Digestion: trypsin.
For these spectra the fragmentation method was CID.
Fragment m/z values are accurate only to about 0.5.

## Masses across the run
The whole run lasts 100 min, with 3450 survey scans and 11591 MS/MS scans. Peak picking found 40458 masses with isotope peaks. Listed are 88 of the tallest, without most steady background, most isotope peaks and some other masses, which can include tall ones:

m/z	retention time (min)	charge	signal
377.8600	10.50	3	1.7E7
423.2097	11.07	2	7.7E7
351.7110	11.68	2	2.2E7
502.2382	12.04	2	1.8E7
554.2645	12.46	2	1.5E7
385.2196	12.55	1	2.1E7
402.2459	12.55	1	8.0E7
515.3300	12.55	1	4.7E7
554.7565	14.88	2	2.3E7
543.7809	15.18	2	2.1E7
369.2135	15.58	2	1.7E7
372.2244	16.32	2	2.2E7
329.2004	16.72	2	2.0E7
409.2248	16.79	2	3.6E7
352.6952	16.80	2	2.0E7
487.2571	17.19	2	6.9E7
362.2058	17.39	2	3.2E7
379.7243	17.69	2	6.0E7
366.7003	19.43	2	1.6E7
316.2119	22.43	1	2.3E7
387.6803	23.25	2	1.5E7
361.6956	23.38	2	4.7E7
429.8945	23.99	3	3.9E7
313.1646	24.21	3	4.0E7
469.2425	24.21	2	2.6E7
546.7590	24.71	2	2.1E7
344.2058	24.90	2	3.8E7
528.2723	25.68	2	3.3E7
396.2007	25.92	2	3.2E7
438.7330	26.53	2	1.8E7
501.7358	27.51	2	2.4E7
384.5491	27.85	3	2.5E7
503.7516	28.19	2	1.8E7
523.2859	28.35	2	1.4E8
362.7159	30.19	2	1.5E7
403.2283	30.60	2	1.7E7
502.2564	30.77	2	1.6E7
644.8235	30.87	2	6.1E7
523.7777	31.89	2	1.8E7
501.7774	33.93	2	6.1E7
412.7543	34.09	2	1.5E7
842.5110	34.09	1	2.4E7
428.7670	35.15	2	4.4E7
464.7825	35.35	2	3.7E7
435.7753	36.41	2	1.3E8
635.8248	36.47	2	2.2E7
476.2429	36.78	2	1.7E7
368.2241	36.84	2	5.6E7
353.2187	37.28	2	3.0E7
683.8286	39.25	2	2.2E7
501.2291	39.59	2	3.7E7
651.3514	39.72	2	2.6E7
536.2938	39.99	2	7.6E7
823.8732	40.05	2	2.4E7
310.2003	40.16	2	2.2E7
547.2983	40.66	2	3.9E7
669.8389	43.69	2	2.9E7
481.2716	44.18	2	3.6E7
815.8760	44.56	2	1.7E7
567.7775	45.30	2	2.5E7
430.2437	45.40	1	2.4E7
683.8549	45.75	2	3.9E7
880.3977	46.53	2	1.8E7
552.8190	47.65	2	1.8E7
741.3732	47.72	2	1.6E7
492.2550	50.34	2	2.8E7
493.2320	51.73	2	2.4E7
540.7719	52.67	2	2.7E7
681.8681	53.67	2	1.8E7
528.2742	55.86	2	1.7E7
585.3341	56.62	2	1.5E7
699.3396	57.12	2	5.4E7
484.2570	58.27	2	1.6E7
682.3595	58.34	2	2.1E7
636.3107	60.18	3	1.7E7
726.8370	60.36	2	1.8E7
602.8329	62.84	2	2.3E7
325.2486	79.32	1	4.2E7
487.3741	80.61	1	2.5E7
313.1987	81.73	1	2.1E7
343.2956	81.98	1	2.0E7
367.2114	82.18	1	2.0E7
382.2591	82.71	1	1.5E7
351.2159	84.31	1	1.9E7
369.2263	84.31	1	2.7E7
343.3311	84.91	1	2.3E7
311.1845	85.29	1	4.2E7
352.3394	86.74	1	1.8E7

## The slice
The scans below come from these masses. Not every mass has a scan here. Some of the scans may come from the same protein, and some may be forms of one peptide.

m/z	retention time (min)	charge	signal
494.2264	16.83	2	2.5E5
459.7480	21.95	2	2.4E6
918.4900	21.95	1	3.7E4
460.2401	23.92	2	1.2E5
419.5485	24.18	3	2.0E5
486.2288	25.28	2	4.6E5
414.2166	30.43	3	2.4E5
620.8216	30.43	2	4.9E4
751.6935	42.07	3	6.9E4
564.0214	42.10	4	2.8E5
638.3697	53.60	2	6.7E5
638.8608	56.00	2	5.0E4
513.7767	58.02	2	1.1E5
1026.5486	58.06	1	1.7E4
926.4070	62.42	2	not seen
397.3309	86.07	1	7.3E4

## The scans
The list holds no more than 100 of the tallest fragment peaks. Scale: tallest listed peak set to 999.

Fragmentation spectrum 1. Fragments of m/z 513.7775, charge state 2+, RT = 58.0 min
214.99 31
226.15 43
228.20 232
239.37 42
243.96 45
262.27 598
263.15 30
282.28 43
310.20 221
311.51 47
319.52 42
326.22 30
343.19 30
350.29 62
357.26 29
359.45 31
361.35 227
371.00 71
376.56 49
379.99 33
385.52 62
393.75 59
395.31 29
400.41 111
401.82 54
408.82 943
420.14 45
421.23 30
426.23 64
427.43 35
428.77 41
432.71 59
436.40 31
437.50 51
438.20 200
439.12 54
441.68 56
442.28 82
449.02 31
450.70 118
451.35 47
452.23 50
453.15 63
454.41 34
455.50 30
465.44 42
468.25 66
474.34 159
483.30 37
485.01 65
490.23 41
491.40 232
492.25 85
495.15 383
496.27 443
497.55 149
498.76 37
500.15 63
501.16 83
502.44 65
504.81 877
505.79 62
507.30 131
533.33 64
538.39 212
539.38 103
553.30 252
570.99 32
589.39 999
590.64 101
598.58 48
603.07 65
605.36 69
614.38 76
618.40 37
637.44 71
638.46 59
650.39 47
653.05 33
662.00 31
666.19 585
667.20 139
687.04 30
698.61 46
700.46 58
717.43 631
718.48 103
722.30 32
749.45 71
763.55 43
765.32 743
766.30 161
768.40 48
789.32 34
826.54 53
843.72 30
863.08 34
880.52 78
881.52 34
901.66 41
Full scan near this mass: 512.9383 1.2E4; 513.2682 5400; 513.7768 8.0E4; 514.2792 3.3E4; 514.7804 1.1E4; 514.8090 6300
Fragment ions: {"y2": 262.27, "a3": 282.28, "b3": 310.20, "y3": 361.35, "y7 2+": 408.82, "b4": 438.20, "b4 13C": 439.12, "y4": 474.34, "prec-H2O 2+": 504.81, "b5": 553.30, "y5": 589.39, "b6": 666.19, "b6 13C": 667.20, "y6": 717.43, "y6 13C": 718.48, "b7": 765.32, "b7 13C": 766.30, "b8": 880.52, "b8 13C": 881.52}
Assignment: (-17.03)-QVVQDLVDK (almost certain, 99%)
Protein: Elongation factor G (SAMN02745229_02341, A0A1M5ZJ88, Butyrivibrio fibrisolvens)

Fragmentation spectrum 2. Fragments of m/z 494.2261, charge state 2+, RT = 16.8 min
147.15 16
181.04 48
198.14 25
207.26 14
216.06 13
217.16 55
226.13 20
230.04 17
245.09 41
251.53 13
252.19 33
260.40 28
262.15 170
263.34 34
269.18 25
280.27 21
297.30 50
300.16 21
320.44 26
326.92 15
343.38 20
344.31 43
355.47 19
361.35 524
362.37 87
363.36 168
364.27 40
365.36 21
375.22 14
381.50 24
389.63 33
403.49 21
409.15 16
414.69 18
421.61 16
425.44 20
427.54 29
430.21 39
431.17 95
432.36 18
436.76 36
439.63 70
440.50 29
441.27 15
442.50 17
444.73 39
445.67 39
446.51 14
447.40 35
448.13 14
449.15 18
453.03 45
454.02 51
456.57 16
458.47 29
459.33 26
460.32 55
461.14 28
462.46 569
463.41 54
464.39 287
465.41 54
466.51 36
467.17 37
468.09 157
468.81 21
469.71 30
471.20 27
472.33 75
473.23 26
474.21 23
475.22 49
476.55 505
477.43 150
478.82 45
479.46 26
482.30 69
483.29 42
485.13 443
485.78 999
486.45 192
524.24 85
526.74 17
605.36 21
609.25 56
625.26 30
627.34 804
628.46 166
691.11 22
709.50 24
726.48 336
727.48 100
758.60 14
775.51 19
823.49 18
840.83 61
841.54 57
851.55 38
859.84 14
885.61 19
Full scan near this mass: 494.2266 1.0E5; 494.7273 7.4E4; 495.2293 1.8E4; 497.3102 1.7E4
Fragment ions: {"b2 or y2": 262.15, "b3-H2O": 343.38, "b3-NH3": 344.31, "b3": 361.35, "b3 13C": 362.37, "y3": 363.36, "y3 13C": 364.27, "y4": 464.39, "y4 13C": 465.41, "prec-H2O 2+": 485.13, "b4": 524.24, "b5": 625.26, "y5": 627.34, "y5 13C": 628.46, "y6": 726.48, "y6 13C": 727.48, "b7": 841.54}
Assignment: M(+15.99)NVYTTDK (almost certain, 99%)
Protein: Elongation factor G (SAMN02745229_02341, A0A1M5ZJ88, Butyrivibrio fibrisolvens)

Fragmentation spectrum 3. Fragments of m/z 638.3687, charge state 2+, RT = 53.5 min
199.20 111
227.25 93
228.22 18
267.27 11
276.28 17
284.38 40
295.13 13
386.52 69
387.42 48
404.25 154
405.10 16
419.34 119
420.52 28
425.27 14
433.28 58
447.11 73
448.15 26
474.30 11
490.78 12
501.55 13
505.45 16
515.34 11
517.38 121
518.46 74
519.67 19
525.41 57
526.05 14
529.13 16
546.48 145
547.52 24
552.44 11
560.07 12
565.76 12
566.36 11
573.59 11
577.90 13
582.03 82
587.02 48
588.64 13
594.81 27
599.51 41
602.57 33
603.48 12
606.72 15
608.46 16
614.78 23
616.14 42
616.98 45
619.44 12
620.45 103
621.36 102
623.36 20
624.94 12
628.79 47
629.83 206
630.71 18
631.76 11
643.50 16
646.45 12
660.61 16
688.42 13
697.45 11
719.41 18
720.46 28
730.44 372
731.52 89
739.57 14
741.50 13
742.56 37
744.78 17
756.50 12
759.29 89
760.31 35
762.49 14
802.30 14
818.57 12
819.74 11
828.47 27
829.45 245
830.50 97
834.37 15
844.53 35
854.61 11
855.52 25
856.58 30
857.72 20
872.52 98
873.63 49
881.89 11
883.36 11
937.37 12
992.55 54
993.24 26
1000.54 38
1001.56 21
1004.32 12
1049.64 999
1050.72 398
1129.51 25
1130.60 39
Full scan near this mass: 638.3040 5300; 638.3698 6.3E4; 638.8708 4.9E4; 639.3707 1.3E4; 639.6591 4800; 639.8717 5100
Fragment ions: {"a2": 199.20, "b2": 227.25, "y3": 404.25, "y3 13C": 405.10, "a4": 419.34, "y4": 517.38, "y9 2+": 525.41, "b5": 546.48, "b5 13C": 547.52, "y10 2+": 582.03, "y6": 730.44, "y6 13C": 731.52, "b7-NH3": 742.56, "y7": 829.45, "y7 13C": 830.50, "a8": 844.53, "b8-NH3": 855.52, "b8": 872.52, "b8 13C": 873.63, "y8": 992.55, "b9": 1000.54, "b9 13C": 1001.56, "y9": 1049.64, "y9 13C": 1050.72, "b10": 1129.51}
Assignment: LIGYVNVIQEK (almost certain, 99%)
Protein: Elongation factor G (SAMN02745229_02341, A0A1M5ZJ88, Butyrivibrio fibrisolvens)

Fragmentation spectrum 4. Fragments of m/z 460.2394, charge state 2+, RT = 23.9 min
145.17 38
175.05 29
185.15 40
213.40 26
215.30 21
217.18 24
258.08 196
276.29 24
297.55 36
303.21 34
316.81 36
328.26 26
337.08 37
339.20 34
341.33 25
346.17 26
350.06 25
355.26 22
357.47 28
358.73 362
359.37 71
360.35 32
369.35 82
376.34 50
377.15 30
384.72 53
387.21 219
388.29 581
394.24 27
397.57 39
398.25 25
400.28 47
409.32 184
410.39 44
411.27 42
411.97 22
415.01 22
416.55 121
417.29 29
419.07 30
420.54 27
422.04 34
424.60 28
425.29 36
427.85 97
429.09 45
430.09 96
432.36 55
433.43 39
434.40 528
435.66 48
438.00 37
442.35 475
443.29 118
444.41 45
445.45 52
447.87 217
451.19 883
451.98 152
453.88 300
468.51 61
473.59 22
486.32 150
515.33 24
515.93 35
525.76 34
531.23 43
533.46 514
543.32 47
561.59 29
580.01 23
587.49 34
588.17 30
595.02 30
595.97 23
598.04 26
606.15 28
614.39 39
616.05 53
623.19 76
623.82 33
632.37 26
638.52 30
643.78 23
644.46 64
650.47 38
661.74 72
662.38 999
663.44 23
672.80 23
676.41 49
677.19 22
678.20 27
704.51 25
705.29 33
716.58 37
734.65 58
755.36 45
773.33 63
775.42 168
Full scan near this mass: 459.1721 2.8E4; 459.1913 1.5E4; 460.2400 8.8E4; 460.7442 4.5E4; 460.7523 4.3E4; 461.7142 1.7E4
Fragment ions: {"b2": 145.17, "b3": 258.08, "y2": 276.29, "b4-H2O": 369.35, "b4": 387.21, "y7 2+": 388.29, "y4": 434.40, "prec-H2O 2+": 451.19, "b5": 486.32, "y5": 533.46, "b6": 543.32, "y6": 662.38, "y6 13C": 663.44, "b8-H2O": 755.36, "b8": 773.33, "y7": 775.42}
Assignment: SGIEVGTQ(+0.98)K (almost certain, 99%)
Protein: Elongation factor G (SAMN02745229_02341, A0A1M5ZJ88, Butyrivibrio fibrisolvens)

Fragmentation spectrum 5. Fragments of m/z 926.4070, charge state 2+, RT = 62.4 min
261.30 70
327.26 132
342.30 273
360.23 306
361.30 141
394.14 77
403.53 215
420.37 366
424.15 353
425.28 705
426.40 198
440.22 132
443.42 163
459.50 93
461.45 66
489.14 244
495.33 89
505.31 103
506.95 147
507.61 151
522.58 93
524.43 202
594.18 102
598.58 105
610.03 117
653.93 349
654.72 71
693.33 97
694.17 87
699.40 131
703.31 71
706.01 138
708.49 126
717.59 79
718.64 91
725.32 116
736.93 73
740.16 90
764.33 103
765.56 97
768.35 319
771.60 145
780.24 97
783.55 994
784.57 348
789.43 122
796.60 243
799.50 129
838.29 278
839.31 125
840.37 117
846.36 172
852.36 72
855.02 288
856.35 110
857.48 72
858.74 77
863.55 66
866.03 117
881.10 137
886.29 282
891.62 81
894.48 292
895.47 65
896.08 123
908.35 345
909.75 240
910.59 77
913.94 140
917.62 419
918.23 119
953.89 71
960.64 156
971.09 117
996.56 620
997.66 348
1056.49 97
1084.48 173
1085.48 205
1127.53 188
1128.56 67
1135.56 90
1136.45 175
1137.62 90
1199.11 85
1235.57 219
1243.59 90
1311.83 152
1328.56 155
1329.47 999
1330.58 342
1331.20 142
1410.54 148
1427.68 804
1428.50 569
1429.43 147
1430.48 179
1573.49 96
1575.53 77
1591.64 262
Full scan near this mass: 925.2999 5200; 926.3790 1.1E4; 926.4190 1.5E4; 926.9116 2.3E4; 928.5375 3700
Fragment ions: {"b2": 261.30, "b3": 424.15, "y3": 425.28, "y3 13C": 426.40, "a4": 495.33, "b4-H2O": 505.31, "y4": 524.43, "b5": 610.03, "b6": 725.32, "y6": 768.35, "y13 2+": 796.60, "b7-H2O": 838.29, "b7-H2O 13C": 839.31, "b7": 856.35, "b7 13C": 857.48, "y7-H2O": 863.55, "prec-H2O 2+": 917.62, "y8": 996.56, "y8 13C": 997.66, "b9": 1084.48, "y9": 1127.53, "y9 13C": 1128.56, "b11": 1328.56, "y11": 1329.47, "y11 13C": 1330.58, "b12": 1427.68, "y13": 1591.64}
Assignment: M(+15.99)IYVSDMDIDEVSYR (almost certain, 99%)
Protein: Elongation factor G (SAMN02745229_02341, A0A1M5ZJ88, Butyrivibrio fibrisolvens)

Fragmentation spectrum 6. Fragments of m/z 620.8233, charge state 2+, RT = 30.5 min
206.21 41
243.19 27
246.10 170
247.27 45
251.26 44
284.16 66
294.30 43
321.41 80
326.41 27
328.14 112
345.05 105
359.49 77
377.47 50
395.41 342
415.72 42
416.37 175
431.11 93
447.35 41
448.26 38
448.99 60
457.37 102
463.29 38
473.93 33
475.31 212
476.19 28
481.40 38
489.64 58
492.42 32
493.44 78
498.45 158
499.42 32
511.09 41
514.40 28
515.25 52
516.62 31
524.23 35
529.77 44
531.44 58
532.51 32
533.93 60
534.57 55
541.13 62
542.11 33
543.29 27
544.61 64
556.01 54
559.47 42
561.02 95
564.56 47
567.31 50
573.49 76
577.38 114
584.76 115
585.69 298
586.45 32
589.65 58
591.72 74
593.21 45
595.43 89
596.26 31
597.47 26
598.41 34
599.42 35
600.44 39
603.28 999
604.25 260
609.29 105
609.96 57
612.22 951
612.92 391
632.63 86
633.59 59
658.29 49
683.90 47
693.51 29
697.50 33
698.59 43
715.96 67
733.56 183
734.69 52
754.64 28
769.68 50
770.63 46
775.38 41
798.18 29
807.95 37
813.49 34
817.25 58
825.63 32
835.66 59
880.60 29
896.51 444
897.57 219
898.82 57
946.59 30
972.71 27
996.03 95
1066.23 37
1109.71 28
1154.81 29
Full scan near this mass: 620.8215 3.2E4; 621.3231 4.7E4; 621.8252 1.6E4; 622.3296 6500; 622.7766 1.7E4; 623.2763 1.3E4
Fragment ions: {"b2": 246.10, "b3-NH3": 328.14, "b3": 345.05, "y3": 416.37, "y8 2+": 498.45, "y4": 531.44, "b5": 609.29, "prec-H2O 2+": 612.22, "y5": 632.63, "y6": 733.56, "y6 13C": 734.69, "y7": 896.51, "y7 13C": 897.57, "y9": 1109.71}
Assignment: MNVYTTDKIR (almost certain, 99%)
Protein: Elongation factor G (SAMN02745229_02341, A0A1M5ZJ88, Butyrivibrio fibrisolvens)

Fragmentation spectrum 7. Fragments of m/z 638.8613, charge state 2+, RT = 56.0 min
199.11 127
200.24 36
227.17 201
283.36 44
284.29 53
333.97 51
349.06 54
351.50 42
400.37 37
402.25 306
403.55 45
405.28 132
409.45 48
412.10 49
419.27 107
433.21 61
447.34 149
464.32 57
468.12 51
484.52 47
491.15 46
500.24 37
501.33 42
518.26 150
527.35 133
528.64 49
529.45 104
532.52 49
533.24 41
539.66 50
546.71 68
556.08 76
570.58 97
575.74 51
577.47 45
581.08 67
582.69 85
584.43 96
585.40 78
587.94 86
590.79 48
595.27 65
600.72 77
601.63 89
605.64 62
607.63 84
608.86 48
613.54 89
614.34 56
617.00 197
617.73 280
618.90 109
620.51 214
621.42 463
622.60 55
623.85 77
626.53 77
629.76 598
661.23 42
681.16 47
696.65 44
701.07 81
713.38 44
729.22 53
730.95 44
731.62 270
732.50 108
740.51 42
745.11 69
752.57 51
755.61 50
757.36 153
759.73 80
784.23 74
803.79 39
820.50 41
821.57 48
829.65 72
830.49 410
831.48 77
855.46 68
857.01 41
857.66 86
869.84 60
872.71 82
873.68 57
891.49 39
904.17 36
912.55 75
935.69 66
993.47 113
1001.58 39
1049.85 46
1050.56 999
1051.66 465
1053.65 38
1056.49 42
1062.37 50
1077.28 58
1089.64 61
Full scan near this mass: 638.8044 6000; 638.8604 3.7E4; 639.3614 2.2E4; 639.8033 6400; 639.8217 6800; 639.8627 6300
Fragment ions: {"a2": 199.11, "b2": 227.17, "b3": 284.29, "y3": 405.28, "a4": 419.27, "b4": 447.34, "y4-H2O": 500.24, "y4": 518.26, "y10 2+": 582.69, "prec-H2O 2+": 629.76, "y6-H2O": 713.38, "y7": 830.49, "y7 13C": 831.48, "b8-NH3": 855.46, "b8": 872.71, "b8 13C": 873.68, "y8": 993.47, "b9": 1001.58, "y9": 1050.56, "y9 13C": 1051.66}
Assignment: LIGYVNVIQ(+0.98)EK (almost certain, 98%)
Protein: Elongation factor G (SAMN02745229_02341, A0A1M5ZJ88, Butyrivibrio fibrisolvens)

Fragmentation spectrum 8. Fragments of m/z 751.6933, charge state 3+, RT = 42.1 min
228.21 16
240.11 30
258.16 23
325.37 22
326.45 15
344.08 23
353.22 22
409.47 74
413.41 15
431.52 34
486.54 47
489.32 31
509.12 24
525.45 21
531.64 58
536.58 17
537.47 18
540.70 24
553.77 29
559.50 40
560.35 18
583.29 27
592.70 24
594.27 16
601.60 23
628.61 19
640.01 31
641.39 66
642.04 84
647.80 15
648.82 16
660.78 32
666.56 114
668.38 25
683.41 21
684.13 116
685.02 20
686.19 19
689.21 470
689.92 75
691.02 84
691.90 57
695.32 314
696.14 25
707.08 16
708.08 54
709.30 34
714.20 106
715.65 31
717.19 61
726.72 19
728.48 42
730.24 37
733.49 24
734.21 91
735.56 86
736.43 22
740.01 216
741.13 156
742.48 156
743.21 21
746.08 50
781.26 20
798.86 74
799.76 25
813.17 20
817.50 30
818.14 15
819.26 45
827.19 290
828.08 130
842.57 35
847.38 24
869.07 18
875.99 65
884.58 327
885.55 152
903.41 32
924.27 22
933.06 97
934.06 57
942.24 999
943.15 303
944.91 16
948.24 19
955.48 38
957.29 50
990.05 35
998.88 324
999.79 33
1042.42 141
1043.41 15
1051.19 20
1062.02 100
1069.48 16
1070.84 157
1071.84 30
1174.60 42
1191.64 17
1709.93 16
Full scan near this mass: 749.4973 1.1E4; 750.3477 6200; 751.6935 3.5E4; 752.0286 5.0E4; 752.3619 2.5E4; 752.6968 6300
Fragment ions: {"b3-H2O": 240.11, "b3": 258.16, "b4-H2O": 353.22, "y6 2+": 409.47, "b6-H2O": 583.29, "y10 2+": 641.39, "y5": 689.21, "y11 2+": 691.02, "y18 3+": 695.32, "y19 3+": 714.20, "y6": 817.50, "y14 2+": 827.19, "b16 2+": 847.38, "y15 2+": 884.58, "y16-H2O 2+": 933.06, "y16 2+": 942.24, "b10-NH3": 955.48, "y17 2+": 998.88, "y18 2+ or b11-NH3": 1042.42, "y19 2+": 1070.84, "b12": 1174.60}
Assignment: LGSIDDGNTVSDFDKEEQKR (almost certain, 99%)
Protein: Elongation factor G (SAMN02745229_02341, A0A1M5ZJ88, Butyrivibrio fibrisolvens)

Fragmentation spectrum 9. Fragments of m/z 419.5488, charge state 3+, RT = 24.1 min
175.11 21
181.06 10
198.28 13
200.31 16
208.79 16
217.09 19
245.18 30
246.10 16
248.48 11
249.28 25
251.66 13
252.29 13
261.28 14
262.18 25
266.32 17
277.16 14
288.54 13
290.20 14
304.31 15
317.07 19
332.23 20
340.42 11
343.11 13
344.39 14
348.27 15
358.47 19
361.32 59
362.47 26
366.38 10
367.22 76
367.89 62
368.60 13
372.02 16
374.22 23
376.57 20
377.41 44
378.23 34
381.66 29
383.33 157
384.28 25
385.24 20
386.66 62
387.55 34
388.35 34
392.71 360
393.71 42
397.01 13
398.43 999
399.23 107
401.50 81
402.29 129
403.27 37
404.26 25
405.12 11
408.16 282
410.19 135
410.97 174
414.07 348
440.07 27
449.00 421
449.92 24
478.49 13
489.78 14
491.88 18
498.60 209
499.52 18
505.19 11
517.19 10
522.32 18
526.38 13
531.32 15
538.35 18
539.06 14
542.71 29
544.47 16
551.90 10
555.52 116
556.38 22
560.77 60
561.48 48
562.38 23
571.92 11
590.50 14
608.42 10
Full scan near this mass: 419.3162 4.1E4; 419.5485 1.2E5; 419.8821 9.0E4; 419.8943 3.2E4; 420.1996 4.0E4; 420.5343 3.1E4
Fragment ions: {"y1": 175.11, "b2": 262.18, "y6 2+": 367.22, "y3-H2O": 398.43, "y7 2+": 449.00, "y8 2+": 498.60, "y9 2+": 555.52}
Assignment: M(+15.99)NVYTTDKIR (almost certain, 99%)
Protein: Elongation factor G (SAMN02745229_02341, A0A1M5ZJ88, Butyrivibrio fibrisolvens)

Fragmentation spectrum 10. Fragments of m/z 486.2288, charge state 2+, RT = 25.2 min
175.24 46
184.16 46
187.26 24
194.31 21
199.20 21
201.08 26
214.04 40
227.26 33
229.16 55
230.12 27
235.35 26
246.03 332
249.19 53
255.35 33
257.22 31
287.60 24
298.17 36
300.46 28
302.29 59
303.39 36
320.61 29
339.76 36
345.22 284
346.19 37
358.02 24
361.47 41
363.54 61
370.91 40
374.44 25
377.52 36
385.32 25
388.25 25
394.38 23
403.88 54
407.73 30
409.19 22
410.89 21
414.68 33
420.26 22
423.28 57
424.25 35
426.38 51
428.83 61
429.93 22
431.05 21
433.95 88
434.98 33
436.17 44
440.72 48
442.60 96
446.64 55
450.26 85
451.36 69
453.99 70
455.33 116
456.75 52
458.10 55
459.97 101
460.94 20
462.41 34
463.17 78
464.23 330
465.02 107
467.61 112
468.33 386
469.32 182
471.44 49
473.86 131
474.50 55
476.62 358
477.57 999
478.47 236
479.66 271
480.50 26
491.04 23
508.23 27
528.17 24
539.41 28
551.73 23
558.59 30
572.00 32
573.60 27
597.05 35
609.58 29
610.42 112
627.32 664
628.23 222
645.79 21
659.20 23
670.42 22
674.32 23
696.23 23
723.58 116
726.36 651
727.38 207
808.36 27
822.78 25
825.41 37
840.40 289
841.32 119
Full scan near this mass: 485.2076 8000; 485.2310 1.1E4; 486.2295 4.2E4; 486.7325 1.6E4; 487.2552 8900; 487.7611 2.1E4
Compared with scan 2, this peptide measures about 15.99 Da lighter. The peaks in common include that scan's y4, y5 and y6. Shifted by that mass: that scan's b4 to 508.23, b7 to 825.41.
Fragment ions: {"b2": 246.03, "b3 or y3-H2O": 345.22, "y4": 464.23, "prec-H2O 2+": 477.57, "b4": 508.23, "y5": 627.32, "y5 13C": 628.23, "y6": 726.36, "y6 13C": 727.38, "b7": 825.41, "y7": 840.40, "y7 13C": 841.32}
Assignment: MNVYTTDK (almost certain, 99%)
Protein: Elongation factor G (SAMN02745229_02341, A0A1M5ZJ88, Butyrivibrio fibrisolvens)

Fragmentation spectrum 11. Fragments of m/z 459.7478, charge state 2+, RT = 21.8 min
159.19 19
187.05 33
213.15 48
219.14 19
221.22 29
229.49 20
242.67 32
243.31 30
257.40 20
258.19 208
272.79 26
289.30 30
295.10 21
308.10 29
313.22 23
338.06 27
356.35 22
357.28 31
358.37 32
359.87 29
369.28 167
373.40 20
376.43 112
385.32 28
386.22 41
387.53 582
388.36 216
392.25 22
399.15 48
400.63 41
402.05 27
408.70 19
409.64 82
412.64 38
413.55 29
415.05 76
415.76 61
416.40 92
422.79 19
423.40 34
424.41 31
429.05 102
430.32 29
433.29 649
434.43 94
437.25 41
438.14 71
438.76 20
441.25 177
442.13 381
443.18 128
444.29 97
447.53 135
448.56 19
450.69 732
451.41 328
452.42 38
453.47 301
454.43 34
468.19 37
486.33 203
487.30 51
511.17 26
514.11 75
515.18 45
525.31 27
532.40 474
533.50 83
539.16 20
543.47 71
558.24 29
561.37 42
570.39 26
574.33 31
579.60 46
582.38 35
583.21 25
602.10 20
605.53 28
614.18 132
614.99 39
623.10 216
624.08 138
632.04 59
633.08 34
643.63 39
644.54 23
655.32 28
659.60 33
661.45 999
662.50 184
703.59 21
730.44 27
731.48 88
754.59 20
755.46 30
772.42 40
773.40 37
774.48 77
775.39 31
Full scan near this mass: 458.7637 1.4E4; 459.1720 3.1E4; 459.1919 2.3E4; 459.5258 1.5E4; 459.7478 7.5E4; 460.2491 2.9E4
Fragment ions: {"b3": 258.19, "b4-H2O": 369.28, "y3": 376.43, "y8 2+": 416.40, "y4": 433.29, "y4 13C": 434.43, "prec-H2O 2+": 450.69, "b5": 486.33, "b5 13C": 487.30, "b6-H2O": 525.31, "y5": 532.40, "y5 13C": 533.50, "y6": 661.45, "y6 13C": 662.50, "b8-NH3": 755.46, "b8": 772.42, "y7": 774.48, "y7 13C": 775.39}
Assignment: SGIEVGTQK (almost certain, 99%)
Protein: Elongation factor G (SAMN02745229_02341, A0A1M5ZJ88, Butyrivibrio fibrisolvens)

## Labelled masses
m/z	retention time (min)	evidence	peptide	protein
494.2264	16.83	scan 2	M(+15.99)NVYTTDK	Elongation factor G (A0A1M5ZJ88)
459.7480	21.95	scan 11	SGIEVGTQK	Elongation factor G (A0A1M5ZJ88)
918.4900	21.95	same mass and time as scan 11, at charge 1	SGIEVGTQK	Elongation factor G (A0A1M5ZJ88)
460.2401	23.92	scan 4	SGIEVGTQ(+0.98)K	Elongation factor G (A0A1M5ZJ88)
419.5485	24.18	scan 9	M(+15.99)NVYTTDKIR	Elongation factor G (A0A1M5ZJ88)
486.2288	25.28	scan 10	MNVYTTDK	Elongation factor G (A0A1M5ZJ88)
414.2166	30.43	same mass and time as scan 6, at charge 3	MNVYTTDKIR	Elongation factor G (A0A1M5ZJ88)
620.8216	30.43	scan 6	MNVYTTDKIR	Elongation factor G (A0A1M5ZJ88)
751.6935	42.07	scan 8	LGSIDDGNTVSDFDKEEQKR	Elongation factor G (A0A1M5ZJ88)
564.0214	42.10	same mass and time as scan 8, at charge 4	LGSIDDGNTVSDFDKEEQKR	Elongation factor G (A0A1M5ZJ88)
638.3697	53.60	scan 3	LIGYVNVIQEK	Elongation factor G (A0A1M5ZJ88)
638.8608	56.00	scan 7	LIGYVNVIQ(+0.98)EK	Elongation factor G (A0A1M5ZJ88)
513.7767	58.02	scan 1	(-17.03)-QVVQDLVDK	Elongation factor G (A0A1M5ZJ88)
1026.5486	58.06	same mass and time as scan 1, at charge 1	(-17.03)-QVVQDLVDK	Elongation factor G (A0A1M5ZJ88)
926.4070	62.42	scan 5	M(+15.99)IYVSDMDIDEVSYR	Elongation factor G (A0A1M5ZJ88)
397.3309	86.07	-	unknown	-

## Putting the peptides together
- Scans 1, 2, 3, 4, 5, 6, 7, 8, 9, 10 and 11: 7 peptides of Elongation factor G (SAMN02745229_02341, A0A1M5ZJ88, Butyrivibrio fibrisolvens). These scans cover residues 1-10, 39-58, 109-117, 130-153 and 171-181 of its 697 residues.